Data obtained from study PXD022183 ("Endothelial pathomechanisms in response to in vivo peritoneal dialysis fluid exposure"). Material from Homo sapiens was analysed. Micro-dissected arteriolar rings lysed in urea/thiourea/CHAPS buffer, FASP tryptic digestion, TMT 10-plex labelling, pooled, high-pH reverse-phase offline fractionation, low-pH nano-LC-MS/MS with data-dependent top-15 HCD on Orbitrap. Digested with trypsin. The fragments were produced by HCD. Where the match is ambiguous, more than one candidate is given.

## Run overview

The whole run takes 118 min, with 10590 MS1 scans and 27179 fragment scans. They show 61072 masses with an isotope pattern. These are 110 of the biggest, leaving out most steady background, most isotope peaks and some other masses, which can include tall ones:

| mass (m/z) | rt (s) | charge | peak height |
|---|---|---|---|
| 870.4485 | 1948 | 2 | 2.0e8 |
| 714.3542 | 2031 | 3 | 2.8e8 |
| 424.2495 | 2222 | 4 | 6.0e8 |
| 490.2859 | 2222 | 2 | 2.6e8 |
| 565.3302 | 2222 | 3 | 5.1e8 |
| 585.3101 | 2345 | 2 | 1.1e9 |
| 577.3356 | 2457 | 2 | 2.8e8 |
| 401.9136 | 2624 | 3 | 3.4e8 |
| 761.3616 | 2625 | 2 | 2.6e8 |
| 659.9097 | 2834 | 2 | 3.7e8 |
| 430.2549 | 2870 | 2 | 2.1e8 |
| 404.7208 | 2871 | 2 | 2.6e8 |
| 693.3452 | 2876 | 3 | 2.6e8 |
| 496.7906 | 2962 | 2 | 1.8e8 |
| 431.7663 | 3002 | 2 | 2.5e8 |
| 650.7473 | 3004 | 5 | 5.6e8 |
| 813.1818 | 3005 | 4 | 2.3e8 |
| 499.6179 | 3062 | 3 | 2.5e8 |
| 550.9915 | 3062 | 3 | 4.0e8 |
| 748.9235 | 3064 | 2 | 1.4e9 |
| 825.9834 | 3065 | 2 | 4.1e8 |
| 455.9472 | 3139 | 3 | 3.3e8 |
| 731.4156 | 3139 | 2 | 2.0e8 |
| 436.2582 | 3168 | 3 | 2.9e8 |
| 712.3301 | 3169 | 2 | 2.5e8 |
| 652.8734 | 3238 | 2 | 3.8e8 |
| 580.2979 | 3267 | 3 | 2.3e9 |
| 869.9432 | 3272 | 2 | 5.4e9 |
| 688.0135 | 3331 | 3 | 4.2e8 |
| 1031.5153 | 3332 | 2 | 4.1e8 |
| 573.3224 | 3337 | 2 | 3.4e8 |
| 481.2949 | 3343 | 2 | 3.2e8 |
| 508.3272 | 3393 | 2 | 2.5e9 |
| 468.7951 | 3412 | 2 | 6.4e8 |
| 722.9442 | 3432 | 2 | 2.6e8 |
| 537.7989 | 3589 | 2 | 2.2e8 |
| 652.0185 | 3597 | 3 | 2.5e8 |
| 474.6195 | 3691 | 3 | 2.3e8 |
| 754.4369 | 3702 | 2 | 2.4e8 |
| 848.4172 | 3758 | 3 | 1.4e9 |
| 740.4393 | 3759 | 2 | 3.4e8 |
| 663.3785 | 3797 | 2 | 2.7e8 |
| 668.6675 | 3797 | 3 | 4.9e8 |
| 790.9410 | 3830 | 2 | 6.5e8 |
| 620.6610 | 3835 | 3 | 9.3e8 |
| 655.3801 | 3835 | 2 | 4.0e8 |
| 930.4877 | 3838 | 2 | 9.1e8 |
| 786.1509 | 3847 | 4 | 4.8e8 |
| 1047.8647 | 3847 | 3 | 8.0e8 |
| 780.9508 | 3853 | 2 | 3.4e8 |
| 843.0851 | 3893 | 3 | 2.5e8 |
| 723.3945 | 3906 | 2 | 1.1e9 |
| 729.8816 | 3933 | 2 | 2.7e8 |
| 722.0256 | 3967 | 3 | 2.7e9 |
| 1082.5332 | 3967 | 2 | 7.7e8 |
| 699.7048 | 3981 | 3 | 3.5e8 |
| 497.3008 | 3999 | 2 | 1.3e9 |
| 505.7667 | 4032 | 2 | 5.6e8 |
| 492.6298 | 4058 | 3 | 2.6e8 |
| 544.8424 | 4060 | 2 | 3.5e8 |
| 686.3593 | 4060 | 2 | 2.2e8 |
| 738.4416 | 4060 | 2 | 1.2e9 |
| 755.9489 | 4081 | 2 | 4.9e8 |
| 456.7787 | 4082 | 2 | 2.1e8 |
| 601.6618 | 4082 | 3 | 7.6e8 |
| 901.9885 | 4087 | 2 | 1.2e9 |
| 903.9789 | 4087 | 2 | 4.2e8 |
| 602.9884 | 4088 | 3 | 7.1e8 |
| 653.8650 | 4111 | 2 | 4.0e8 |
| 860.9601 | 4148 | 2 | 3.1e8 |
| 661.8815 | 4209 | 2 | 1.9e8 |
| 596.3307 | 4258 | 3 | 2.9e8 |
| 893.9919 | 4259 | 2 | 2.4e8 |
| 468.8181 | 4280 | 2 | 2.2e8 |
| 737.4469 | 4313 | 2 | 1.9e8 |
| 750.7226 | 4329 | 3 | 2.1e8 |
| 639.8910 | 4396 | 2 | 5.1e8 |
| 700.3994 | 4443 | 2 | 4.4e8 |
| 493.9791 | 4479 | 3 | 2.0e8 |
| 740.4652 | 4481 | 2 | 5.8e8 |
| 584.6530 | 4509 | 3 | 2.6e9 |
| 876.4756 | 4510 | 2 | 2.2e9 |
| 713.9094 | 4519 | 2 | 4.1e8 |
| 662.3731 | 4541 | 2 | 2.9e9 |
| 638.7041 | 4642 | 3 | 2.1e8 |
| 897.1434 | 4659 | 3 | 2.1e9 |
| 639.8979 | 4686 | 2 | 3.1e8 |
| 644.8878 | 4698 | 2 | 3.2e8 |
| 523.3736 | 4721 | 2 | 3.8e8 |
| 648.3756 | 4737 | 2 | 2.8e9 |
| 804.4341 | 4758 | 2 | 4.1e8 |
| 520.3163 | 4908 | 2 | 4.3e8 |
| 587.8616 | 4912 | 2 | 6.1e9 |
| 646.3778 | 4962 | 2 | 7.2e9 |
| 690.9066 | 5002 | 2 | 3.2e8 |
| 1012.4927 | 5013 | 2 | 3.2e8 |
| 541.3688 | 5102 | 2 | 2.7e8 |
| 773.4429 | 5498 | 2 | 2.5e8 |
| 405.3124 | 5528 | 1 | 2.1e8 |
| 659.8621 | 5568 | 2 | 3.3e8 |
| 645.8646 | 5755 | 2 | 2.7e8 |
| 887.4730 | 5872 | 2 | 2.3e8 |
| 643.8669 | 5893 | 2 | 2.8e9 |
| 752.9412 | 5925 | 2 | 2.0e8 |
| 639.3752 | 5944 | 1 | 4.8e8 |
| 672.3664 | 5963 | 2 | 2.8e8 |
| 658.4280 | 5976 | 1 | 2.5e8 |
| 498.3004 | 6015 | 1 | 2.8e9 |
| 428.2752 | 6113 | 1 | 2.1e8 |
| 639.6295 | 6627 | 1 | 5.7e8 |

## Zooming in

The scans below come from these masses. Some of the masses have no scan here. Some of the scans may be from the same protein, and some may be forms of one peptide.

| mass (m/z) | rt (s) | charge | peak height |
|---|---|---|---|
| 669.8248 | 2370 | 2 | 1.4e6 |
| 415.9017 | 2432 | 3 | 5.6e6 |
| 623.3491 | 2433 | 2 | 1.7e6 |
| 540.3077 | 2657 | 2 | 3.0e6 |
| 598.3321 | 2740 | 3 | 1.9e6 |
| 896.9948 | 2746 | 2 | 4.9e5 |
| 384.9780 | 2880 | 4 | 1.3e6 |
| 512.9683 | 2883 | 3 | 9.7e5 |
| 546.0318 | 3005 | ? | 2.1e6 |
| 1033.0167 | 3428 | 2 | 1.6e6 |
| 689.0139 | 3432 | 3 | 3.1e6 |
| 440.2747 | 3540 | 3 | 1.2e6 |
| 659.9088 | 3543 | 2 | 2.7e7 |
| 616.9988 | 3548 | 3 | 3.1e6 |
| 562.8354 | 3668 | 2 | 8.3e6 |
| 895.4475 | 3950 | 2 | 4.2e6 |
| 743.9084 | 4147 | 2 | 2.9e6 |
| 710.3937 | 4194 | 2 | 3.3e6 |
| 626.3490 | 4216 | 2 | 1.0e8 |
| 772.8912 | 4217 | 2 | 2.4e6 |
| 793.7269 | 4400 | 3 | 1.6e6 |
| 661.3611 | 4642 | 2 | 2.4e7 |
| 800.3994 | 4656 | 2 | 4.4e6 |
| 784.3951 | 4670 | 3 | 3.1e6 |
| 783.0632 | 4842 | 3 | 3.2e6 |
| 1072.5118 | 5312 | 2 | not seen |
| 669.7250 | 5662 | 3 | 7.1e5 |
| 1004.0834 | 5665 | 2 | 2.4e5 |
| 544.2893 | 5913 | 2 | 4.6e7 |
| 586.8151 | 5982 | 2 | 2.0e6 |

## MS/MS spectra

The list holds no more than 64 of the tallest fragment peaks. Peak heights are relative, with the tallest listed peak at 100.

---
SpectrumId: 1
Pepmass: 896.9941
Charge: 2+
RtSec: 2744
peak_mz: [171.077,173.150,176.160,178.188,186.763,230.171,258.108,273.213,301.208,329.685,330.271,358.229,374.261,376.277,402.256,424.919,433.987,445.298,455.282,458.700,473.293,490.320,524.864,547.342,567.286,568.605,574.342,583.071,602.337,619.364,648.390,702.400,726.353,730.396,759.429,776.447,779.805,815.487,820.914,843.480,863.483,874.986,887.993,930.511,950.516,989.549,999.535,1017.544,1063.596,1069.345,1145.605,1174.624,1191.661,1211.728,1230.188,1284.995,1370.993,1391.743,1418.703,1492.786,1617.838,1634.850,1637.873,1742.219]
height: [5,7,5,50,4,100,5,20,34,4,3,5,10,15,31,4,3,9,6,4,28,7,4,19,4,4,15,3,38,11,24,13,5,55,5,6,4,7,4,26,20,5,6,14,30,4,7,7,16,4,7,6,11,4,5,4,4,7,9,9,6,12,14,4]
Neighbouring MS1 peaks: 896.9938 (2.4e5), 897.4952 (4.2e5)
What each peak is:
m/z 376.277: y_1+
m/z 490.320: y_2+
m/z 547.342: y_3+
m/z 648.390: y_4+
m/z 776.447: y_5+
m/z 863.483: y_6+
m/z 950.516: y_7+
m/z 1063.596: y_8+
m/z 1191.661: y_9+
m/z 1391.743: y_11+
m/z 1492.786: y_12+
m/z 301.208: b_1+
m/z 402.256: b_2+
m/z 473.293: b_3+
m/z 602.337: b_4+
m/z 730.396: b_5+
m/z 843.480: b_6+
m/z 930.511: b_7+
m/z 1017.544: b_8+
m/z 1145.605: b_9+
m/z 759.429: y_5-NH3+
m/z 1174.624: y_9-NH3+
m/z 455.282: b_3-H2O+
m/z 999.535: b_8-H2O+
m/z 273.213: a_1+
m/z 374.261: a_2+
m/z 445.298: a_3+
m/z 574.342: a_4+
m/z 702.400: a_5+
m/z 815.487: a_6+
m/z 989.549: a_8+
m/z 887.993: parent-H2O++
m/z 258.108: int EQ
m/z 230.171: intact tag
Peptide call: [TMT6plex]-ATAEQISSQTGNK[TMT6plex] (near certain, 99%)
From: 2,4-dienoyl-CoA reductase [(3E)-enoyl-CoA-producing], mitochondrial (DECR1, Q16698)

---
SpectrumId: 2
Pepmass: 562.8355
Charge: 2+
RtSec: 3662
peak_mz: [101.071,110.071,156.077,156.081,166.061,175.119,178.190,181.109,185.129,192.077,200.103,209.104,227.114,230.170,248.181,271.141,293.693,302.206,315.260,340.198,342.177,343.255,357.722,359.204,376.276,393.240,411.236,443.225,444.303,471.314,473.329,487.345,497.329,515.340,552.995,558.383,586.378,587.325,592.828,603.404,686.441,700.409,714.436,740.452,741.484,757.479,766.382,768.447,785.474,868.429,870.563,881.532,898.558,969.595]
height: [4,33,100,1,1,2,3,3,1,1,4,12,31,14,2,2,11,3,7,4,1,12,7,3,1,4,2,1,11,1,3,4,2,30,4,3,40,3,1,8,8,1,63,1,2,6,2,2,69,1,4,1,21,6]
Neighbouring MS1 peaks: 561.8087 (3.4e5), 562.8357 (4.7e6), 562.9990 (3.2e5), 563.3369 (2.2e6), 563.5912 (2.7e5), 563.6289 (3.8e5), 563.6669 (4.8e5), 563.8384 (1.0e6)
What each peak is:
m/z 156.077: y_1+
m/z 227.114: y_2+
m/z 340.198: y_3+
m/z 411.236: y_4+
m/z 343.255: b_1+
m/z 444.303: b_2+
m/z 515.340: b_3+
m/z 586.378: b_4+
m/z 714.436: b_5+
m/z 785.474: b_6+
m/z 898.558: b_7+
m/z 969.595: b_8+
m/z 209.104: y_2-H2O+
m/z 497.329: b_3-H2O+
m/z 768.447: b_6-NH3+
m/z 881.532: b_7-NH3+
m/z 315.260: a_1+
m/z 487.345: a_3+
m/z 558.383: a_4+
m/z 686.441: a_5+
m/z 757.479: a_6+
m/z 870.563: a_7+
m/z 185.129: int AL
m/z 200.103: int AQ
m/z 271.141: int AAQ
m/z 342.177: int AAQA
m/z 101.071: imm(Q)
m/z 110.071: imm(H)
m/z 230.170: intact tag
Peptide call: [TMT6plex]-ITAAQALAH (near certain, 99%)
From: Mitogen-activated protein kinase 14 (MAPK14, Q16539)

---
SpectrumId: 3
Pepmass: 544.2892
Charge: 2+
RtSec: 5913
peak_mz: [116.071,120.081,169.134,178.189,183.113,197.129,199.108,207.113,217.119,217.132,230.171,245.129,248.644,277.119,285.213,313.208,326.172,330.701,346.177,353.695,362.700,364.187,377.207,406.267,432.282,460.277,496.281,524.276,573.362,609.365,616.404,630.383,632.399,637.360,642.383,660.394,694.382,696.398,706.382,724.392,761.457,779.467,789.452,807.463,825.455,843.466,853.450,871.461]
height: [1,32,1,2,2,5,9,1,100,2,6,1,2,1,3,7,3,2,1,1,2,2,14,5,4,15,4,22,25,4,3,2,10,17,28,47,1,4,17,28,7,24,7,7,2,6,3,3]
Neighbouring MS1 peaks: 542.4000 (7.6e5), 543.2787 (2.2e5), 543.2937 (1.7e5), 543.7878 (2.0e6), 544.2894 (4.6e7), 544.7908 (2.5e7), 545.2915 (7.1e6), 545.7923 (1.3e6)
What each peak is:
m/z 217.119: y_2+
m/z 364.187: y_3+
m/z 377.207: b_1+
m/z 524.276: b_2+
m/z 637.360: b_3+
m/z 724.392: b_4+
m/z 871.461: b_5+
m/z 199.108: y_2-H2O+
m/z 346.177: y_3-H2O+
m/z 460.277: b_2-CH4SO+
m/z 573.362: b_3-CH4SO+
m/z 660.394: b_4-CH4SO+
m/z 706.382: b_4-H2O+
m/z 807.463: b_5-CH4SO+
m/z 853.450: b_5-H2O+
m/z 496.281: a_2+
m/z 609.365: a_3+
m/z 696.398: a_4+
m/z 843.466: a_5+
m/z 217.132: int FP-CO
m/z 245.129: int FP
m/z 120.081: imm(F)
m/z 230.171: intact tag
Peptide call: [TMT6plex]-M[Oxidation]FLSFPT (near certain, 99%)
From: Hemoglobin subunit alpha (HBA1, P69905) (or a close relative)

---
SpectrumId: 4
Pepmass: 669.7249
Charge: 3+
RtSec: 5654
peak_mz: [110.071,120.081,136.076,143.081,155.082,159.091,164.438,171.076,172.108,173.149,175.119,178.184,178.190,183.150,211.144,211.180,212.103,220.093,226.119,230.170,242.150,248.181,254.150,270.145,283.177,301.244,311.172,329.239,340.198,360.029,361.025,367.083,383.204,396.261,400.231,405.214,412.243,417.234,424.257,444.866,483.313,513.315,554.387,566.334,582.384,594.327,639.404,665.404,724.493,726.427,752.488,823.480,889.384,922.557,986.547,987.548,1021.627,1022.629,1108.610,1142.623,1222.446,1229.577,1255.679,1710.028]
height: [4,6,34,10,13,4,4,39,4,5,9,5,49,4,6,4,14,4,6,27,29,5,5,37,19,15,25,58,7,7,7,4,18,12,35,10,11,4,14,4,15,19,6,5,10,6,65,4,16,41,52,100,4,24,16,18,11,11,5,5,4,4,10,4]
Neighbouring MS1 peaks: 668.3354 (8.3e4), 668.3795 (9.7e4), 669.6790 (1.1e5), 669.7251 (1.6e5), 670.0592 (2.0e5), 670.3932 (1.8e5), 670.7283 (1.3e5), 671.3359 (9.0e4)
What each peak is:
m/z 175.119: y_1+
m/z 400.231: y_4+
m/z 513.315: y_5+
m/z 726.427: y_8+
m/z 823.480: y_9+
m/z 412.243: y_9++
m/z 986.547: y_10+
m/z 1142.623: y_12+
m/z 1255.679: y_13+
m/z 329.239: b_1+
m/z 483.313: b_3+
m/z 582.384: b_4+
m/z 639.404: b_5+
m/z 752.488: b_6+
m/z 922.557: b_8+
m/z 1021.627: b_9+
m/z 383.204: y_4-NH3+
m/z 301.244: a_1+
m/z 554.387: a_4+
m/z 724.493: a_6+
m/z 143.081: int P[Oxidation]G-CO
m/z 155.082: int PG
m/z 171.076: int P[Oxidation]G
m/z 183.150: int LP-CO
m/z 211.144: int LP
m/z 212.103: int PGG
m/z 226.119: int PGA
m/z 254.150: int PGV
m/z 270.145: int P[Oxidation]GV
m/z 311.172: int PGVG
m/z 424.257: int PGVGL
m/z 136.076: imm(Y)
m/z 230.170: intact tag
m/z 987.548: y_10+ 13C
m/z 1022.629: b_9+ 13C
Peptide call: [TMT6plex]-VPGVGLP[Oxidation]GVYPGGVLPGAR (very likely, 90%)
From: Elastin (ELN, P15502)

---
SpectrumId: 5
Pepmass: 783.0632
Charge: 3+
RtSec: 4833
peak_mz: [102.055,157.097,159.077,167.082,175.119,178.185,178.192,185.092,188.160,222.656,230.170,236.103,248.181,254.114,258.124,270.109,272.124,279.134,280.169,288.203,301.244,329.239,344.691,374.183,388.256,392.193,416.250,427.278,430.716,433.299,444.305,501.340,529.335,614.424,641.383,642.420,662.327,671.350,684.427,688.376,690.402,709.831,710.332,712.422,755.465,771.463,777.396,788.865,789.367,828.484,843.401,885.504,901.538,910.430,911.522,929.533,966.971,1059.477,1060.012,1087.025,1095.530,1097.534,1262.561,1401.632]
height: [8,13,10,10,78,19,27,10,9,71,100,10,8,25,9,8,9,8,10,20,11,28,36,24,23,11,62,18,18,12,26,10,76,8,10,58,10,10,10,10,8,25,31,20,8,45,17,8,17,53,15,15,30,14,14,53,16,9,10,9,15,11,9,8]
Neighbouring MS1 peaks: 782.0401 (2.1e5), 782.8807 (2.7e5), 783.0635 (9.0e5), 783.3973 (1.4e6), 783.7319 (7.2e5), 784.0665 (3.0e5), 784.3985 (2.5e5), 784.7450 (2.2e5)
What each peak is:
m/z 175.119: y_1+
m/z 444.305: y_3+
m/z 222.656: y_3++
m/z 280.169: y_4++
m/z 688.376: y_5+
m/z 344.691: y_5++
m/z 430.716: y_7++
m/z 709.831: y_13++
m/z 788.865: y_15++
m/z 416.250: b_1+
m/z 529.335: b_2+
m/z 642.420: b_3+
m/z 771.463: b_4+
m/z 828.484: b_5+
m/z 929.533: b_6+
m/z 427.278: y_3-NH3+
m/z 671.350: y_5-NH3+
m/z 843.401: y_7-NH3+
m/z 1059.477: y_9-NH3+
m/z 1401.632: y_13-NH3+
m/z 911.522: b_6-H2O+
m/z 388.256: a_1+
m/z 501.340: a_2+
m/z 614.424: a_3+
m/z 901.538: a_6+
m/z 777.396: parent-NH3+++
m/z 157.097: int PS-CO
m/z 159.077: int GT
m/z 167.082: int PS-H2O
m/z 185.092: int PS
m/z 254.114: int PSS-H2O
m/z 272.124: int PSS
m/z 102.055: imm(E)
m/z 230.170: intact tag
m/z 710.332: y_13++ 13C
Peptide call: [TMT6plex]-WLLEGTPSSASEGDEDLRR (near certain, 99%)
From: Paralemmin-1 (PALM, O75781)

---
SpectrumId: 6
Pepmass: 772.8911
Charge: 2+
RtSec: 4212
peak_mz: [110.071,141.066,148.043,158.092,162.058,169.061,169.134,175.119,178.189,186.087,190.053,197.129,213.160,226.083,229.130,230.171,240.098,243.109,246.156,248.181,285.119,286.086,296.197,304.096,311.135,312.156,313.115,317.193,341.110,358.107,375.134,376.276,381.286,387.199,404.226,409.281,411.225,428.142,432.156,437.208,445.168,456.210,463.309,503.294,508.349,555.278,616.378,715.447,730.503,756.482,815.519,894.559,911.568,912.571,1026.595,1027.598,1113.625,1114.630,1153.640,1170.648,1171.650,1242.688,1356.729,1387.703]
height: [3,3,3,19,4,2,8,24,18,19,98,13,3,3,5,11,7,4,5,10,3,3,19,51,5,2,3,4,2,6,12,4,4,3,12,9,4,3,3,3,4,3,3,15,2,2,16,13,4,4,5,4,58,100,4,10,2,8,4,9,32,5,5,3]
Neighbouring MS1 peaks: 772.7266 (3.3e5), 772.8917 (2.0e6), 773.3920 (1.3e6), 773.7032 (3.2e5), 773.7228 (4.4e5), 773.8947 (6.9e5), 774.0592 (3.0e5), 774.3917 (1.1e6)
What each peak is:
m/z 175.119: y_1+
m/z 246.156: y_2+
m/z 317.193: y_3+
m/z 404.226: y_4+
m/z 503.294: y_5+
m/z 616.378: y_6+
m/z 715.447: y_7+
m/z 911.568: y_9+
m/z 1026.595: y_10+
m/z 1113.625: y_11+
m/z 1170.648: y_12+
m/z 190.053: b_1+
m/z 304.096: b_2+
m/z 375.134: b_3+
m/z 432.156: b_4+
m/z 158.092: y_1-NH3+
m/z 229.130: y_2-NH3+
m/z 387.199: y_4-NH3+
m/z 240.098: b_2-CH4SO+
m/z 286.086: b_2-H2O+
m/z 311.135: b_3-CH4SO+
m/z 358.107: b_3-NH3+
m/z 162.058: a_1+
m/z 169.134: int PV-CO
m/z 186.087: int NA
m/z 197.129: int PV
m/z 213.160: int VI
m/z 243.109: int NAG
m/z 296.197: int PVV
m/z 312.156: int DPV
m/z 409.281: int PVVI
m/z 411.225: int DPVV
m/z 508.349: int PVVIV
Peptide call: [Acetyl]-M[Oxidation]NAGSDPVVIVSAAR (near certain, 99%)
From: Acetyl-CoA acetyltransferase, cytosolic (ACAT2, Q9BWD1)

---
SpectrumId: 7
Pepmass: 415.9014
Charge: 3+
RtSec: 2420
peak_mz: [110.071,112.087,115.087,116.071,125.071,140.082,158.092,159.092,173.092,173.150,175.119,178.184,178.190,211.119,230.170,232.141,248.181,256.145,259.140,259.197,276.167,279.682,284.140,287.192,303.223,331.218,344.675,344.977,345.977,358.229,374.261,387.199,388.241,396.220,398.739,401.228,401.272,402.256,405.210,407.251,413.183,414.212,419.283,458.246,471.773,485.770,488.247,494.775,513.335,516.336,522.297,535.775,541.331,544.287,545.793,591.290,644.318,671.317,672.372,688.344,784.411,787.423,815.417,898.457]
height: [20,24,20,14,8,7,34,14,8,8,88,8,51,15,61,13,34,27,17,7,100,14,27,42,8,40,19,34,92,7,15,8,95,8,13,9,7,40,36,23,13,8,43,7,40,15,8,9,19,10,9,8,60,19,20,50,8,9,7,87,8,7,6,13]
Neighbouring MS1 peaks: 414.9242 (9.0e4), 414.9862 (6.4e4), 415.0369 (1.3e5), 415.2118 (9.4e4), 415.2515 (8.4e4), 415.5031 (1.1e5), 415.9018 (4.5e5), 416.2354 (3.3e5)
What each peak is:
m/z 175.119: y_1+
m/z 276.167: y_2+
m/z 405.210: y_3+
m/z 591.290: y_4+
m/z 688.344: y_5+
m/z 344.675: y_5++
m/z 458.246: y_7++
m/z 331.218: b_1+
m/z 402.256: b_2+
m/z 279.682: b_3++
m/z 485.770: b_6++
m/z 158.092: y_1-NH3+
m/z 259.140: y_2-NH3+
m/z 387.199: y_3-H2O+
m/z 671.317: y_5-NH3+
m/z 414.212: y_6-NH3++
m/z 898.457: y_7-NH3+
m/z 541.331: b_3-NH3+
m/z 303.223: a_1+
m/z 374.261: a_2+
m/z 256.145: int PW-CO
m/z 284.140: int PW
m/z 413.183: int PWE
m/z 112.087: imm(R-NH3)
m/z 159.092: imm(W)
m/z 230.170: intact tag
Peptide call: [TMT6plex]-TARPWETR (near certain, 99%)
From: NADH-ubiquinone oxidoreductase 75 kDa subunit, mitochondrial (NDUFS1, P28331)

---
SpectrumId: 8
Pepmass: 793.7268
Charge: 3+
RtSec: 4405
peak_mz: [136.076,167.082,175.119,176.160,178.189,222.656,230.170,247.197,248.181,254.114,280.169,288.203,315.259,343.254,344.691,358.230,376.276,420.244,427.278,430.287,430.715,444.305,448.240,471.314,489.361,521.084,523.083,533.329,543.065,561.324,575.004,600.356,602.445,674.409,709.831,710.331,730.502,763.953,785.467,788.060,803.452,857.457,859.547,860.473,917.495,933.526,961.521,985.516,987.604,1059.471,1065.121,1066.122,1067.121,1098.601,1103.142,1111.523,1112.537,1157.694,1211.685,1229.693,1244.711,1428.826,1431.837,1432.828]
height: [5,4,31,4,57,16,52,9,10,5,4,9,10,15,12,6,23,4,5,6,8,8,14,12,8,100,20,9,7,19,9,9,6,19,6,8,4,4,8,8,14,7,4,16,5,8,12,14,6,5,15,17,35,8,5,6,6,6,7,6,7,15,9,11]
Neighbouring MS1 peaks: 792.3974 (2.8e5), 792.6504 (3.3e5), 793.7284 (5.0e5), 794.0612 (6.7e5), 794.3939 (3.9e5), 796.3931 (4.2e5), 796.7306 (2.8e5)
Compared with scan 5, this peptide measures about 31.99 Da heavier. Shared peaks include that scan's y_1+, y_3+, y_3++, y_4++, y_5++, y_7++ and y_13++. Moved by the same mass: scan 5's b_1+ to 448.240, b_2+ to 561.324, b_3+ to 674.409, b_4+ to 803.452, b_5+ to 860.473.
What each peak is:
m/z 175.119: y_1+
m/z 444.305: y_3+
m/z 222.656: y_3++
m/z 280.169: y_4++
m/z 344.691: y_5++
m/z 430.715: y_7++
m/z 709.831: y_13++
m/z 448.240: b_1+
m/z 561.324: b_2+
m/z 674.409: b_3+
m/z 803.452: b_4+
m/z 860.473: b_5+
m/z 961.521: b_6+
m/z 427.278: y_3-NH3+
m/z 1059.471: y_9-NH3+
m/z 420.244: a_1+
m/z 533.329: a_2+
m/z 933.526: a_6+
m/z 230.170: intact tag
m/z 710.331: y_13++ 13C
Peptide call: [TMT6plex]-W[Dioxidation]LLEGTPSSASEGDEDLRR (very likely, 90%)
From: Paralemmin-1 (PALM, O75781)

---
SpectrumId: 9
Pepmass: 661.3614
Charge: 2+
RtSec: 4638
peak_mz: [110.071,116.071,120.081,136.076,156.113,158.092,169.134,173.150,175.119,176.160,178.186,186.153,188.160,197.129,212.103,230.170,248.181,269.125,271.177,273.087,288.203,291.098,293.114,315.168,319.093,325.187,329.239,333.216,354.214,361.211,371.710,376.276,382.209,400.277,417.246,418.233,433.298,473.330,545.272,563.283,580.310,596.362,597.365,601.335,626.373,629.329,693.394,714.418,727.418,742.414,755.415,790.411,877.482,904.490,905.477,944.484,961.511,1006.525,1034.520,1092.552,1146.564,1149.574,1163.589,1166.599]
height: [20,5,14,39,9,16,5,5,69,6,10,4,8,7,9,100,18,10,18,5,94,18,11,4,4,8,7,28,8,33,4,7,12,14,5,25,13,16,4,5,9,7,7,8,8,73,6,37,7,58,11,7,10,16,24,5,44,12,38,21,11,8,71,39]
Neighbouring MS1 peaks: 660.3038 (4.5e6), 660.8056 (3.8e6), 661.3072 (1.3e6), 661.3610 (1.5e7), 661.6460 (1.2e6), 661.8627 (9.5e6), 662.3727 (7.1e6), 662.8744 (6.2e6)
What each peak is:
m/z 175.119: y_1+
m/z 288.203: y_2+
m/z 417.246: y_3+
m/z 580.310: y_4+
m/z 693.394: y_5+
m/z 904.490: y_7+
m/z 961.511: y_8+
m/z 361.211: b_1+
m/z 418.233: b_2+
m/z 629.329: b_4+
m/z 742.414: b_5+
m/z 905.477: b_6+
m/z 1034.520: b_7+
m/z 158.092: y_1-NH3+
m/z 271.177: y_2-NH3+
m/z 563.283: y_4-NH3+
m/z 790.411: y_6-NH3+
m/z 944.484: y_8-NH3+
m/z 333.216: a_1+
m/z 601.335: a_4+
m/z 714.418: a_5+
m/z 877.482: a_6+
m/z 1006.525: a_7+
m/z 212.103: int PN
m/z 269.125: int GPN
m/z 293.114: int YE
m/z 325.187: int PNI
m/z 382.209: int GPNI
m/z 136.076: imm(Y)
m/z 230.170: intact tag
Peptide call: [TMT6plex]-MGPNIYELR (near certain, 99%)
From: Protein NipSnap homolog 1 (NIPSNAP1, Q9BPW8)

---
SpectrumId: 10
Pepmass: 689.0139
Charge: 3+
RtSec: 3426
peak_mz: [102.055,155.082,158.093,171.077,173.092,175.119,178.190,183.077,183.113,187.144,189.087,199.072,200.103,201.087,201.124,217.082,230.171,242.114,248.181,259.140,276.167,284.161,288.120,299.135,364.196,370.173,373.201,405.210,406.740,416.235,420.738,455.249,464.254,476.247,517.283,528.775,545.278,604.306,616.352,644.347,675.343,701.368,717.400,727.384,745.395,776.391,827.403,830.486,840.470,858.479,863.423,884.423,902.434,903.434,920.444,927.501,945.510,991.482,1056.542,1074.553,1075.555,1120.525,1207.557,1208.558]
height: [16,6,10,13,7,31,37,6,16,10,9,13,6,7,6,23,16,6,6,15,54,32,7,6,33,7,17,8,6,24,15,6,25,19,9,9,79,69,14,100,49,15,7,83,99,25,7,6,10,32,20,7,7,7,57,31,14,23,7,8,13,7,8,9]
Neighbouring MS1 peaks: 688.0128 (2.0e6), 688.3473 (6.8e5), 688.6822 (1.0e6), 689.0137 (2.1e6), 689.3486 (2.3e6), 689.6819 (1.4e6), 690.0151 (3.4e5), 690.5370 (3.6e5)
What each peak is:
m/z 175.119: y_1+
m/z 276.167: y_2+
m/z 405.210: y_3+
m/z 476.247: y_4+
m/z 604.306: y_6+
m/z 675.343: y_7+
m/z 776.391: y_8+
m/z 863.423: y_9+
m/z 920.444: y_10+
m/z 991.482: y_11+
m/z 1120.525: y_12+
m/z 1207.557: y_13+
m/z 416.235: b_2+
m/z 545.278: b_3+
m/z 644.347: b_4+
m/z 745.395: b_5+
m/z 858.479: b_6+
m/z 945.510: b_7+
m/z 1074.553: b_8+
m/z 158.093: y_1-NH3+
m/z 259.140: y_2-NH3+
m/z 902.434: y_10-H2O+
m/z 727.384: b_5-H2O+
m/z 840.470: b_6-H2O+
m/z 927.501: b_7-H2O+
m/z 1056.542: b_8-H2O+
m/z 517.283: a_3+
m/z 616.352: a_4+
m/z 717.400: a_5+
m/z 830.486: a_6+
m/z 155.082: int TA-H2O
m/z 171.077: int ST-H2O
m/z 173.092: int TA
m/z 183.077: int EA-H2O
m/z 183.113: int VT-H2O
m/z 189.087: int ST
m/z 199.072: int SE-H2O
m/z 200.103: int AGA
m/z 201.087: int EA
m/z 201.124: int VT
m/z 217.082: int SE
m/z 288.120: int SEA
m/z 102.055: imm(E)
m/z 230.171: intact tag
m/z 903.434: y_10-H2O+ 13C
m/z 1208.558: y_13+ 13C
Peptide call: [TMT6plex]-ADEVTLSEAGSTAGAAETR (near certain, 99%)
From: Paralemmin-1 (PALM, O75781)

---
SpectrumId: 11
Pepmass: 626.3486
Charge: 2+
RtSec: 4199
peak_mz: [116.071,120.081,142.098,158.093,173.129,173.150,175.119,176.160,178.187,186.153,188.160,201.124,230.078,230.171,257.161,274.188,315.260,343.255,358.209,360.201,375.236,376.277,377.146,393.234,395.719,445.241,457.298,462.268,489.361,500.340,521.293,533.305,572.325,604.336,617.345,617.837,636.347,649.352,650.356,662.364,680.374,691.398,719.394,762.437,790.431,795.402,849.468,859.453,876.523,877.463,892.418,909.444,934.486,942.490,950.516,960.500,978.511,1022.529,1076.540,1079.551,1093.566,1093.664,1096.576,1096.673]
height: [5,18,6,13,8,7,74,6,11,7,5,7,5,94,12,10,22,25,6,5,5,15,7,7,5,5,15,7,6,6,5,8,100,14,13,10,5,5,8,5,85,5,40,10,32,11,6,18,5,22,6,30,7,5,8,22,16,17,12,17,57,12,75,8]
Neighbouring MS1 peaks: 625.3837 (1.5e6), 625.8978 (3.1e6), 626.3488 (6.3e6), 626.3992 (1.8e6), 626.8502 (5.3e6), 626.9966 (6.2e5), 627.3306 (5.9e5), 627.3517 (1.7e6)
What each peak is:
m/z 175.119: y_1+
m/z 274.188: y_2+
m/z 375.236: y_3+
m/z 462.268: y_4+
m/z 533.305: y_5+
m/z 680.374: y_6+
m/z 795.402: y_7+
m/z 909.444: y_8+
m/z 343.255: b_1+
m/z 457.298: b_2+
m/z 572.325: b_3+
m/z 719.394: b_4+
m/z 790.431: b_5+
m/z 877.463: b_6+
m/z 978.511: b_7+
m/z 158.093: y_1-NH3+
m/z 257.161: y_2-NH3+
m/z 358.209: y_3-NH3+
m/z 445.241: y_4-NH3+
m/z 662.364: y_6-H2O+
m/z 892.418: y_8-NH3+
m/z 859.453: b_6-H2O+
m/z 960.500: b_7-H2O+
m/z 315.260: a_1+
m/z 691.398: a_4+
m/z 762.437: a_5+
m/z 849.468: a_6+
m/z 950.516: a_7+
m/z 617.345: parent-H2O++
m/z 617.837: parent-NH3++
m/z 173.129: int TV-CO
m/z 201.124: int TV
m/z 230.078: int ND
m/z 377.146: int NDF
m/z 120.081: imm(F)
m/z 230.171: intact tag
Peptide call: [TMT6plex]-LNDFASTVR (near certain, 99%)
From: Cytochrome c oxidase subunit 5A, mitochondrial (COX5A, P20674)

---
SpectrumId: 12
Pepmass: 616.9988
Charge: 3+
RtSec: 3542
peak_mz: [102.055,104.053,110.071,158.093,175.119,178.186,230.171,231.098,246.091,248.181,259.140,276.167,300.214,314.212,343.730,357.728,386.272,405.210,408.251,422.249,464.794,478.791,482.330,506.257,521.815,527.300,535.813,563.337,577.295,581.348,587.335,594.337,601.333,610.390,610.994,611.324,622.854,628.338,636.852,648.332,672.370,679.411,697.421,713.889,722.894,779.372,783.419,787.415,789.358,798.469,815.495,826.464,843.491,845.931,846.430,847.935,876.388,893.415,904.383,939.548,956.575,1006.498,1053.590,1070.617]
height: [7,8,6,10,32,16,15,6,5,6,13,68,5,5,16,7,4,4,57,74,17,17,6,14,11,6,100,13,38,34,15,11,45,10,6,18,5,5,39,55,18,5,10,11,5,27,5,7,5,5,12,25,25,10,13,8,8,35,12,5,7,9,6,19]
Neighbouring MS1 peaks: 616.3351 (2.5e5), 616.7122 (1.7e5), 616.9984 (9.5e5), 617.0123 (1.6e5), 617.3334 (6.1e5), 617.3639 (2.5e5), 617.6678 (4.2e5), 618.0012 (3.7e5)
What each peak is:
m/z 175.119: y_1+
m/z 276.167: y_2+
m/z 405.210: y_3+
m/z 506.257: y_4+
m/z 577.295: y_5+
m/z 648.332: y_6+
m/z 779.372: y_7+
m/z 893.415: y_8+
m/z 1006.498: y_9+
m/z 386.272: b_1+
m/z 314.212: b_3++
m/z 357.728: b_4++
m/z 843.491: b_5+
m/z 422.249: b_5++
m/z 956.575: b_6+
m/z 478.791: b_6++
m/z 1070.617: b_7+
m/z 535.813: b_7++
m/z 601.333: b_8++
m/z 636.852: b_9++
m/z 672.370: b_10++
m/z 722.894: b_11++
m/z 787.415: b_12++
m/z 158.093: y_1-NH3+
m/z 259.140: y_2-NH3+
m/z 876.388: y_8-NH3+
m/z 482.330: b_2-NH3+
m/z 610.390: b_3-NH3+
m/z 697.421: b_4-NH3+
m/z 826.464: b_5-NH3+
m/z 939.548: b_6-NH3+
m/z 1053.590: b_7-NH3+
m/z 527.300: b_7-NH3++
m/z 628.338: b_9-NH3++
m/z 713.889: b_11-H2O++
m/z 815.495: a_5+
m/z 610.994: parent-H2O+++
m/z 611.324: parent-NH3+++
m/z 231.098: int TE
m/z 246.091: int NM
m/z 102.055: imm(E)
m/z 104.053: imm(M)
m/z 230.171: intact tag
Peptide call: [TMT6plex]-RLQSEINMAATETR (near certain, 99%)
From: Periplakin (PPL, O60437)

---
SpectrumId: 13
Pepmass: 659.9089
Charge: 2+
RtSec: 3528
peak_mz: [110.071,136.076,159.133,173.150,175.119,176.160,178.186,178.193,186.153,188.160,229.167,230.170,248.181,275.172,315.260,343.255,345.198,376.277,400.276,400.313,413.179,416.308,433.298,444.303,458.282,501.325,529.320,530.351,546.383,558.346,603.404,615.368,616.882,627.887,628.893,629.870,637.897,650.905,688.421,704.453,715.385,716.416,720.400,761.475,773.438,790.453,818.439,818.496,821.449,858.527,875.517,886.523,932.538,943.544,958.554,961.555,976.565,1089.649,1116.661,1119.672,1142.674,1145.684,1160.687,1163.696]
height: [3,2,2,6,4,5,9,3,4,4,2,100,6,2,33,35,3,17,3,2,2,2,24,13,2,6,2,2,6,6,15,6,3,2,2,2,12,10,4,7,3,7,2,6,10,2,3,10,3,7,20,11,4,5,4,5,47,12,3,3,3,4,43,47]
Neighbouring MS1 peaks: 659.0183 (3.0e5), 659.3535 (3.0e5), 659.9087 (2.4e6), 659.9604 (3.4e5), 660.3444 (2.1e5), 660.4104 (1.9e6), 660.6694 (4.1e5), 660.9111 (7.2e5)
What each peak is:
m/z 376.277: y_1+
m/z 433.298: y_2+
m/z 546.383: y_3+
m/z 603.404: y_4+
m/z 704.453: y_5+
m/z 761.475: y_6+
m/z 818.496: y_7+
m/z 875.517: y_8+
m/z 976.565: y_9+
m/z 343.255: b_1+
m/z 444.303: b_2+
m/z 501.325: b_3+
m/z 558.346: b_4+
m/z 615.368: b_5+
m/z 716.416: b_6+
m/z 773.438: b_7+
m/z 886.523: b_8+
m/z 943.544: b_9+
m/z 958.554: y_9-H2O+
m/z 315.260: a_1+
m/z 416.308: a_2+
m/z 530.351: a_4+
m/z 688.421: a_6+
m/z 858.527: a_8+
m/z 650.905: parent-H2O++
m/z 230.170: intact tag
Peptide call: [TMT6plex]-ITGGGTGLGK[TMT6plex] (near certain, 99%)
From: 2,4-dienoyl-CoA reductase [(3E)-enoyl-CoA-producing], mitochondrial (DECR1, Q16698)

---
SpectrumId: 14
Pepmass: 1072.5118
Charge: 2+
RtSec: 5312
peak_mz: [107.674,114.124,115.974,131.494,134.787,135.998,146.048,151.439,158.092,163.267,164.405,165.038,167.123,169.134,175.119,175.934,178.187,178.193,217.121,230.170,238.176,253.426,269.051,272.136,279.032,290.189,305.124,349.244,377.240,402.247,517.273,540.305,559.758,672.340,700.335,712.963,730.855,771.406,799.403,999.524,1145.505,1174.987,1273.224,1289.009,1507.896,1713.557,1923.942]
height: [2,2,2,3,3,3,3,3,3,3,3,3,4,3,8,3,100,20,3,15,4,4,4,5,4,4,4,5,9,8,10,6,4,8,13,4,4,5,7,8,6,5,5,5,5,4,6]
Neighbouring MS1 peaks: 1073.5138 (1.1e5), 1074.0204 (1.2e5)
What each peak is:
m/z 175.119: y_1+
m/z 402.247: y_3+
m/z 517.273: y_4+
m/z 1145.505: y_10+
m/z 377.240: b_1+
m/z 540.305: b_2+
m/z 700.335: b_3+
m/z 799.403: b_4+
m/z 999.524: b_6+
m/z 158.092: y_1-NH3+
m/z 272.136: y_2-NH3+
m/z 349.244: a_1+
m/z 672.340: a_3+
m/z 771.406: a_4+
m/z 230.170: intact tag
Peptide call: [TMT6plex]-FYC[Carbamidomethyl]VLSPEASEDDLNR (near certain, 99%)
From: E3 ubiquitin-protein ligase UBR4 (UBR4, Q5T4S7)

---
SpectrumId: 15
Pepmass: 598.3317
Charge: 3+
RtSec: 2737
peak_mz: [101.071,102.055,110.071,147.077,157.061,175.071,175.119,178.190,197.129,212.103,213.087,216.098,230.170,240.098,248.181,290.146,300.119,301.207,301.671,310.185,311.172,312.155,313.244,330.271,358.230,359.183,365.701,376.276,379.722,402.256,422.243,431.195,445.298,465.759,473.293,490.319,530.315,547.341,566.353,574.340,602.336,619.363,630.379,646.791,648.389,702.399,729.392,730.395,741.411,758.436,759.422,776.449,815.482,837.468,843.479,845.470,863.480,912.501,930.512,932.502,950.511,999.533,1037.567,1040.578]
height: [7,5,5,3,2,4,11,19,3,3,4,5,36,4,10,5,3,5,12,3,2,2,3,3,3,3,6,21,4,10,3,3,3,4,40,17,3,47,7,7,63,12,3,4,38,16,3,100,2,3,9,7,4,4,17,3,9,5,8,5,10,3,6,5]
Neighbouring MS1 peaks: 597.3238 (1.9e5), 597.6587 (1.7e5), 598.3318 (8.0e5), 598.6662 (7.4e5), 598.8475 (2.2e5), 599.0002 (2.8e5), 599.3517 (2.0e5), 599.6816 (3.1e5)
The same neutral mass as scan 1, at another charge and at about the same time. Shared peaks include scan 1's b_7+, y_1+, y_2+, y_3+, y_4+, y_5+, y_6+ and y_7+.
What each peak is:
m/z 376.276: y_1+
m/z 490.319: y_2+
m/z 547.341: y_3+
m/z 648.389: y_4+
m/z 776.449: y_5+
m/z 863.480: y_6+
m/z 950.511: y_7+
m/z 301.207: b_1+
m/z 402.256: b_2+
m/z 473.293: b_3+
m/z 602.336: b_4+
m/z 730.395: b_5+
m/z 843.479: b_6+
m/z 930.512: b_7+
m/z 530.315: y_3-NH3+
m/z 630.379: y_4-H2O+
m/z 758.436: y_5-H2O+
m/z 759.422: y_5-NH3+
m/z 379.722: y_5-H2O++
m/z 845.470: y_6-H2O+
m/z 932.502: y_7-H2O+
m/z 912.501: b_7-H2O+
m/z 999.533: b_8-H2O+
m/z 445.298: a_3+
m/z 574.340: a_4+
m/z 702.399: a_5+
m/z 815.482: a_6+
m/z 147.077: int SS-CO
m/z 157.061: int SS-H2O
m/z 175.071: int SS
m/z 216.098: int SQ
m/z 101.071: imm(Q)
m/z 102.055: imm(E)
m/z 230.170: intact tag
Peptide call: [TMT6plex]-ATAEQISSQTGNK[TMT6plex] (near certain, 99%)
From: 2,4-dienoyl-CoA reductase [(3E)-enoyl-CoA-producing], mitochondrial (DECR1, Q16698)

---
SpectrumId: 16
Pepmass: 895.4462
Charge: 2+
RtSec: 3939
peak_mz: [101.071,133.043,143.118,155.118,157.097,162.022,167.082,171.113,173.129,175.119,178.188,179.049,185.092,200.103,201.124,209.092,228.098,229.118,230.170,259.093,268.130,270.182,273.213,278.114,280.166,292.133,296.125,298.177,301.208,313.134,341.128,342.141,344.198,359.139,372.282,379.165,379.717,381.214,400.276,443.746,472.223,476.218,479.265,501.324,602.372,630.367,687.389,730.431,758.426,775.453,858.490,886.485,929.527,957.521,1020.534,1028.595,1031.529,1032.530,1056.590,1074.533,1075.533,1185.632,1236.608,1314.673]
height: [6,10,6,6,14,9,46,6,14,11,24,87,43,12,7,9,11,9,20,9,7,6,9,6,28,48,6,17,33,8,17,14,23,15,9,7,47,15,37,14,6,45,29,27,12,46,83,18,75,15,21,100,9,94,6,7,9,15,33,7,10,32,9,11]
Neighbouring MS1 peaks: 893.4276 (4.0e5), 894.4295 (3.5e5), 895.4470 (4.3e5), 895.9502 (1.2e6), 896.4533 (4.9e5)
What each peak is:
m/z 179.049: y_1+
m/z 292.133: y_2+
m/z 379.165: y_3+
m/z 476.218: y_4+
m/z 301.208: b_1+
m/z 400.276: b_2+
m/z 501.324: b_3+
m/z 630.367: b_4+
m/z 687.389: b_5+
m/z 758.426: b_6+
m/z 886.485: b_7+
m/z 957.521: b_8+
m/z 1056.590: b_9+
m/z 1185.632: b_10+
m/z 1314.673: b_11+
m/z 273.213: a_1+
m/z 372.282: a_2+
m/z 602.372: a_4+
m/z 730.431: a_6+
m/z 858.490: a_7+
m/z 929.527: a_8+
m/z 1028.595: a_9+
m/z 143.118: int AV-CO
m/z 157.097: int PS-CO
m/z 167.082: int PS-H2O
m/z 171.113: int AV
m/z 173.129: int VT-CO
m/z 185.092: int PS
m/z 200.103: int AQ
m/z 201.124: int VT
m/z 229.118: int VE
m/z 259.093: int EE
m/z 280.166: int PSI-H2O
m/z 298.177: int PSI
m/z 101.071: imm(Q)
m/z 133.043: imm(C(cam))
m/z 230.170: intact tag
Peptide call: [TMT6plex]-AVTEGAQAVEEPSIC[Carbamidomethyl] (near certain, 99%)
From: NADH-ubiquinone oxidoreductase 75 kDa subunit, mitochondrial (NDUFS1, P28331)

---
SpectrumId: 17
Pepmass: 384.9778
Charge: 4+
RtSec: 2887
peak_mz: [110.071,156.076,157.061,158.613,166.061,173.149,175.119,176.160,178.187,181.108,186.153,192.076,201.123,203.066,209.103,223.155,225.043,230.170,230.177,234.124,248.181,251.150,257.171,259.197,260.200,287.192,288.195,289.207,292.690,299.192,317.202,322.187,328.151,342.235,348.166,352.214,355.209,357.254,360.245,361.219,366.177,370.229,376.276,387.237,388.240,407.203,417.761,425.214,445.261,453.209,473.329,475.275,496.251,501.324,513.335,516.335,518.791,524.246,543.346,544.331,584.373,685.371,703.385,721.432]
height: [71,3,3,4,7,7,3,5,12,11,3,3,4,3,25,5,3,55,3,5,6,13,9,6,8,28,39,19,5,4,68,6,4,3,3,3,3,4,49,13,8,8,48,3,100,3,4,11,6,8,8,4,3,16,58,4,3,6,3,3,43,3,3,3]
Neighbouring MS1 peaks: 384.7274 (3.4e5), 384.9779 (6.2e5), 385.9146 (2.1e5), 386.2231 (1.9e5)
What each peak is:
m/z 376.276: y_1+
m/z 513.335: y_2+
m/z 257.171: y_2++
m/z 584.373: y_3+
m/z 292.690: y_3++
m/z 721.432: y_4+
m/z 361.219: y_4++
m/z 417.761: y_5++
m/z 475.275: y_6++
m/z 518.791: y_7++
m/z 317.202: b_1+
m/z 388.240: b_2+
m/z 501.324: b_3+
m/z 703.385: b_5+
m/z 370.229: b_2-H2O+
m/z 685.371: b_5-H2O+
m/z 289.207: a_1+
m/z 360.245: a_2+
m/z 473.329: a_3+
m/z 181.108: int HA-CO
m/z 201.123: int LS
m/z 203.066: int SD
m/z 209.103: int HA
m/z 223.155: int LH-CO
m/z 251.150: int LH
m/z 322.187: int LHA
m/z 366.177: int DLH
m/z 453.209: int SDLH
m/z 110.071: imm(H)
m/z 230.170: intact tag
Peptide call: [TMT6plex]-SALSDLHAHK[TMT6plex] (near certain, 99%)
From: Hemoglobin subunit alpha (HBA1, P69905) (or a close relative)

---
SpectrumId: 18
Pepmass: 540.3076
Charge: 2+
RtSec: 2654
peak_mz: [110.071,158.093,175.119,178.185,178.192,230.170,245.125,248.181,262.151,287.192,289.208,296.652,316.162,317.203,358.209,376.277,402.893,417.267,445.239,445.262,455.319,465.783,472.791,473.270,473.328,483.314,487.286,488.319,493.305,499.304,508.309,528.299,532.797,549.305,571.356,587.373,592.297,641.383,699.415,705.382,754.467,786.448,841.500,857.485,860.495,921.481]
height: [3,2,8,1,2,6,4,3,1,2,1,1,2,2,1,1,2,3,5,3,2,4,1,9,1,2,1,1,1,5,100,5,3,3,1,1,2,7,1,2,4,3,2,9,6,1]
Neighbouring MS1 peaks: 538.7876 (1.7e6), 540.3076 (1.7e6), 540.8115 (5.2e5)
What each peak is:
m/z 175.119: y_1+
m/z 262.151: y_2+
m/z 488.319: y_4+
m/z 317.203: b_1+
m/z 445.262: b_2+
m/z 592.297: b_3+
m/z 705.382: b_4+
m/z 158.093: y_1-NH3+
m/z 245.125: y_2-NH3+
m/z 358.209: y_3-NH3+
m/z 571.356: y_5-CH4SO+
m/z 699.415: y_6-CH4SO+
m/z 528.299: b_3-CH4SO+
m/z 641.383: b_4-CH4SO+
m/z 754.467: b_5-CH4SO+
m/z 841.500: b_6-CH4SO+
m/z 289.208: a_1+
m/z 417.267: a_2+
m/z 508.309: parent-CH4SO++
m/z 230.170: intact tag
Peptide call: [TMT6plex]-SQM[Oxidation]LLSR (very likely, 90%)
From: Protein NipSnap homolog 1 (NIPSNAP1, Q9BPW8)

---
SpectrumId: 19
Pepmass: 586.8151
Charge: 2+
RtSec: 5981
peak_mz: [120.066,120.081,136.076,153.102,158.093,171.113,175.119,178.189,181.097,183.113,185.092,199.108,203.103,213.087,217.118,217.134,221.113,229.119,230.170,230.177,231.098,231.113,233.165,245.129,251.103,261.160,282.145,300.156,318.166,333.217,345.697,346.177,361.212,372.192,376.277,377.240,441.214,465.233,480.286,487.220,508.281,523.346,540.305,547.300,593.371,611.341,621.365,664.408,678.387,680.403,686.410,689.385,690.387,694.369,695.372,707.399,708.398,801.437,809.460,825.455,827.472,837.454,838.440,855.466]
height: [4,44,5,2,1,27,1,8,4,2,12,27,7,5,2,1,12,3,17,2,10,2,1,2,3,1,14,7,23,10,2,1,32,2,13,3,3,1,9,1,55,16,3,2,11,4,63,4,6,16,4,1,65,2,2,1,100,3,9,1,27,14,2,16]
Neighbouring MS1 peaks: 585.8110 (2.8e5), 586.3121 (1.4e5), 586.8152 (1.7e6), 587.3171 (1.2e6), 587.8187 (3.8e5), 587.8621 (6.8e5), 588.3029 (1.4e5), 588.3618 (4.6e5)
What each peak is:
m/z 120.066: y_1+
m/z 221.113: y_2+
m/z 318.166: y_3+
m/z 465.233: y_4+
m/z 361.212: b_1+
m/z 508.281: b_2+
m/z 621.365: b_3+
m/z 708.398: b_4+
m/z 855.466: b_5+
m/z 203.103: y_2-H2O+
m/z 300.156: y_3-H2O+
m/z 690.387: b_4-H2O+
m/z 837.454: b_5-H2O+
m/z 333.217: a_1+
m/z 480.286: a_2+
m/z 593.371: a_3+
m/z 680.403: a_4+
m/z 827.472: a_5+
m/z 171.113: int PT-CO
m/z 181.097: int PT-H2O
m/z 199.108: int PT
m/z 217.134: int FP-CO
m/z 233.165: int FL-CO
m/z 245.129: int FP
m/z 261.160: int FL
m/z 346.177: int FPT
m/z 120.081: imm(F)
m/z 230.170: intact tag
Peptide call: [TMT6plex]-MFLSFPTT (near certain, 99%)
From: Hemoglobin subunit alpha (HBA1, P69905) (or a close relative)

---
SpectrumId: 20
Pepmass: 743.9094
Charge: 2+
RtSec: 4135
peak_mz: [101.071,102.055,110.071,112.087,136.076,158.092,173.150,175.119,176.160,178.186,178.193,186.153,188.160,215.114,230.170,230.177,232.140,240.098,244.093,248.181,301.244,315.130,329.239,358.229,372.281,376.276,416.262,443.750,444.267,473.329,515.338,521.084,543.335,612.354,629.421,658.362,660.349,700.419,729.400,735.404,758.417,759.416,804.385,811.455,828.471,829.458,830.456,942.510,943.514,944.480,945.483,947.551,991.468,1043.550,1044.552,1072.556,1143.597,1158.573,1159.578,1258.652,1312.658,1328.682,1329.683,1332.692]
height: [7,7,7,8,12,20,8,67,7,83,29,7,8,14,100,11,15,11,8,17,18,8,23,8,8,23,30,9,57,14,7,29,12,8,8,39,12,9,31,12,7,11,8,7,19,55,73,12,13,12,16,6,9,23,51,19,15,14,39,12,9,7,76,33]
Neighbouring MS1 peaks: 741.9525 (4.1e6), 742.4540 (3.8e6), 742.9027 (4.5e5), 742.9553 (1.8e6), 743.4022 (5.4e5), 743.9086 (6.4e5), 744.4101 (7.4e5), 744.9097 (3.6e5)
What each peak is:
m/z 175.119: y_1+
m/z 232.140: y_2+
m/z 416.262: y_4+
m/z 758.417: y_8+
m/z 829.458: y_9+
m/z 944.480: y_10+
m/z 1043.550: y_11+
m/z 1158.573: y_12+
m/z 329.239: b_1+
m/z 444.267: b_2+
m/z 543.335: b_3+
m/z 658.362: b_4+
m/z 729.400: b_5+
m/z 828.471: b_6+
m/z 942.510: b_8+
m/z 158.092: y_1-NH3+
m/z 215.114: y_2-NH3+
m/z 301.244: a_1+
m/z 515.338: a_3+
m/z 244.093: int GGE
m/z 315.130: int GGEA
m/z 102.055: imm(E)
m/z 112.087: imm(R-NH3)
m/z 230.170: intact tag
m/z 943.514: b_8+ 13C
Peptide call: [TMT6plex]-VN[Deamidated]VDAVGGEALGR (near certain, 99%)
From: Hemoglobin subunit delta (HBD, P02042) (or a close relative)

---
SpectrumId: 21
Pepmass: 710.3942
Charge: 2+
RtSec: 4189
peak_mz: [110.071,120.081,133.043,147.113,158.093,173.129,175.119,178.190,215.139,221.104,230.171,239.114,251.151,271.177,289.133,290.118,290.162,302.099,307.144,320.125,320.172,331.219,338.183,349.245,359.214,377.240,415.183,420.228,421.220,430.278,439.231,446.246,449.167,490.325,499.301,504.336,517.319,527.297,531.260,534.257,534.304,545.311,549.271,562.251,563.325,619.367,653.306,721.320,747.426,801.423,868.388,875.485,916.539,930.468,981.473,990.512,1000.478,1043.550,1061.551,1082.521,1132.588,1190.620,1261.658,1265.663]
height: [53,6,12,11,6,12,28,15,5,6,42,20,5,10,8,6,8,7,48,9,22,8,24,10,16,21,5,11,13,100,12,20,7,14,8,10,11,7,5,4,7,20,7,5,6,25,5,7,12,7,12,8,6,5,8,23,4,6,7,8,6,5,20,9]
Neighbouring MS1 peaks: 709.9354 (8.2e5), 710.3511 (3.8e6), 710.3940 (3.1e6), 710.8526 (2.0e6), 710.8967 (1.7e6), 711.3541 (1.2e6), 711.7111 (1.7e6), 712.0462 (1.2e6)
What each peak is:
m/z 175.119: y_1+
m/z 430.278: y_4+
m/z 545.311: y_5+
m/z 801.423: y_7+
m/z 930.468: y_8+
m/z 1043.550: y_9+
m/z 377.240: b_1+
m/z 490.325: b_2+
m/z 619.367: b_3+
m/z 747.426: b_4+
m/z 875.485: b_5+
m/z 990.512: b_6+
m/z 1061.551: b_7+
m/z 1132.588: b_8+
m/z 158.093: y_1-NH3+
m/z 271.177: y_2-NH3+
m/z 349.245: a_1+
m/z 120.081: imm(F)
m/z 230.171: intact tag
Peptide call: [TMT6plex]-FLEQQN[Deamidated]AALR (near certain, 99%)
From: Peripherin (PRPH, P41219)

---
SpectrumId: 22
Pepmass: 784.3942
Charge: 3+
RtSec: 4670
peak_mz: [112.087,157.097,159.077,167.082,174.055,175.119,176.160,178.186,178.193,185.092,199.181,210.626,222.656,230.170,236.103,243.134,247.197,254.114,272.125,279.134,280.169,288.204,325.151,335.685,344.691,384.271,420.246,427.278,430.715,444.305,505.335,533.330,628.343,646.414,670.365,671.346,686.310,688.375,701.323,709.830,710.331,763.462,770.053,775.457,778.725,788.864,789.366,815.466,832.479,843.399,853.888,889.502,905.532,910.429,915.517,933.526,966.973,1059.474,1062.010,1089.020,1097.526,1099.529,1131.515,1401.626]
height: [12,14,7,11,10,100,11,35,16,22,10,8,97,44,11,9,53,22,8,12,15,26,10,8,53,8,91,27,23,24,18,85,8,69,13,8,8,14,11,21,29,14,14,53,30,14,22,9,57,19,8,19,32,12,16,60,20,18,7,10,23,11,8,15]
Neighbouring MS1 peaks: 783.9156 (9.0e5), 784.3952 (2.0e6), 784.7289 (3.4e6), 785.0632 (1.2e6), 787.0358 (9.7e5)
Relative to scan 5, the neutral mass is about 3.99 Da heavier. Recurring here: scan 5's y_3+, y_3++, y_4++, y_5+, y_5++, y_7++, y_13++ and y_15++. Shifted by that mass: that scan's b_1+ to 420.246, b_2+ to 533.330, b_3+ to 646.414, b_4+ to 775.457, b_5+ to 832.479.
What each peak is:
m/z 175.119: y_1+
m/z 444.305: y_3+
m/z 222.656: y_3++
m/z 280.169: y_4++
m/z 688.375: y_5+
m/z 344.691: y_5++
m/z 430.715: y_7++
m/z 709.830: y_13++
m/z 788.864: y_15++
m/z 420.246: b_1+
m/z 533.330: b_2+
m/z 646.414: b_3+
m/z 775.457: b_4+
m/z 832.479: b_5+
m/z 933.526: b_6+
m/z 427.278: y_3-NH3+
m/z 670.365: y_5-H2O+
m/z 671.346: y_5-NH3+
m/z 335.685: y_5-H2O++
m/z 843.399: y_7-NH3+
m/z 1059.474: y_9-NH3+
m/z 1401.626: y_13-NH3+
m/z 701.323: y_13-NH3++
m/z 915.517: b_6-H2O+
m/z 505.335: a_2+
m/z 905.532: a_6+
m/z 778.725: parent-NH3+++
m/z 157.097: int PS-CO
m/z 159.077: int GT
m/z 167.082: int PS-H2O
m/z 185.092: int PS
m/z 243.134: int LE
m/z 254.114: int PSS-H2O
m/z 272.125: int PSS
m/z 112.087: imm(R-NH3)
m/z 230.170: intact tag
m/z 710.331: y_13++ 13C
m/z 789.366: y_15++ 13C
Peptide call: [TMT6plex]-W[Trp->Kynurenin]LLEGTPSSASEGDEDLRR (very likely, 90%)
From: Paralemmin-1 (PALM, O75781)

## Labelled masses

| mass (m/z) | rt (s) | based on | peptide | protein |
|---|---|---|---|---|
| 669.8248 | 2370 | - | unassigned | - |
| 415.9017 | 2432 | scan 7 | [TMT6plex]-TARPWETR | NDUFS1 |
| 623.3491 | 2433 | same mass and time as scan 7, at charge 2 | [TMT6plex]-TARPWETR | NDUFS1 |
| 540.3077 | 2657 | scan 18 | [TMT6plex]-SQM[Oxidation]LLSR | NIPSNAP1 |
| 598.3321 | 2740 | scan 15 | [TMT6plex]-ATAEQISSQTGNK[TMT6plex] | DECR1 |
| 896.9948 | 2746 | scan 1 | [TMT6plex]-ATAEQISSQTGNK[TMT6plex] | DECR1 |
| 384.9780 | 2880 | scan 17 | [TMT6plex]-SALSDLHAHK[TMT6plex] | HBA1 (or a close relative) |
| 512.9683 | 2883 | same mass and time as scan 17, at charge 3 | [TMT6plex]-SALSDLHAHK[TMT6plex] | HBA1 (or a close relative) |
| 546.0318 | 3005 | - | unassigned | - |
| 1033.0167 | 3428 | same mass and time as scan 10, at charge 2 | [TMT6plex]-ADEVTLSEAGSTAGAAETR | PALM |
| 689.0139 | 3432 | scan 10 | [TMT6plex]-ADEVTLSEAGSTAGAAETR | PALM |
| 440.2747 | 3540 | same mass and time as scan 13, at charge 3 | [TMT6plex]-ITGGGTGLGK[TMT6plex] | DECR1 |
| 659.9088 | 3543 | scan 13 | [TMT6plex]-ITGGGTGLGK[TMT6plex] | DECR1 |
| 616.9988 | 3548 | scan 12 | [TMT6plex]-RLQSEINMAATETR | PPL |
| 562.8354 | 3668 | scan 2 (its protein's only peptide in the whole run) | [TMT6plex]-ITAAQALAH | MAPK14 (rests on one peptide) |
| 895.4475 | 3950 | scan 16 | [TMT6plex]-AVTEGAQAVEEPSIC[Carbamidomethyl] | NDUFS1 |
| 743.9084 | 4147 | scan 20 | [TMT6plex]-VN[Deamidated]VDAVGGEALGR | HBD (or a close relative) |
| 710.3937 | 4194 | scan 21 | [TMT6plex]-FLEQQN[Deamidated]AALR | PRPH |
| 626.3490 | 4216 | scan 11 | [TMT6plex]-LNDFASTVR | COX5A |
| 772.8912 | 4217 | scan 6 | [Acetyl]-M[Oxidation]NAGSDPVVIVSAAR | ACAT2 |
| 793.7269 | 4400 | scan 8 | [TMT6plex]-W[Dioxidation]LLEGTPSSASEGDEDLRR | PALM |
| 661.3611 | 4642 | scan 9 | [TMT6plex]-MGPNIYELR | NIPSNAP1 |
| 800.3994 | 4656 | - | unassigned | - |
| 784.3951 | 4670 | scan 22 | [TMT6plex]-W[Trp->Kynurenin]LLEGTPSSASEGDEDLRR | PALM |
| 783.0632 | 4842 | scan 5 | [TMT6plex]-WLLEGTPSSASEGDEDLRR | PALM |
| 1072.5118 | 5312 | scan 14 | [TMT6plex]-FYC[Carbamidomethyl]VLSPEASEDDLNR | UBR4 |
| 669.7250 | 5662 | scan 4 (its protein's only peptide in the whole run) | [TMT6plex]-VPGVGLP[Oxidation]GVYPGGVLPGAR | ELN (rests on one peptide) |
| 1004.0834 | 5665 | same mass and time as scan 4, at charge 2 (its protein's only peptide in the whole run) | [TMT6plex]-VPGVGLP[Oxidation]GVYPGGVLPGAR | ELN (rests on one peptide) |
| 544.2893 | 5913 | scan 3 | [TMT6plex]-M[Oxidation]FLSFPT | HBA1 (or a close relative) |
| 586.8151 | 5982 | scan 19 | [TMT6plex]-MFLSFPTT | HBA1 (or a close relative) |

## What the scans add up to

- Scans 1, 13 and 15: 2 peptides of 2,4-dienoyl-CoA reductase [(3E)-enoyl-CoA-producing], mitochondrial (DECR1, Q16698). These scans cover residues 64-73 and 98-110 of its 335 residues.
- Scans 3, 17 and 19: 3 peptides of Hemoglobin subunit alpha (HBA1, P69905). These scans cover residues 33-40 and 82-91 of its 142 residues.
- Scans 5, 8, 10 and 22: 2 peptides of Paralemmin-1 (PALM, O75781). These scans cover residues 54-72 and 239-257 of its 387 residues.
- Scans 7 and 16: 2 peptides of NADH-ubiquinone oxidoreductase 75 kDa subunit, mitochondrial (NDUFS1, P28331). These scans cover residues 239-246 and 713-727 of its 727 residues.
- Scans 9 and 18: 2 peptides of Protein NipSnap homolog 1 (NIPSNAP1, Q9BPW8). These scans cover residues 156-162 and 180-188 of its 284 residues.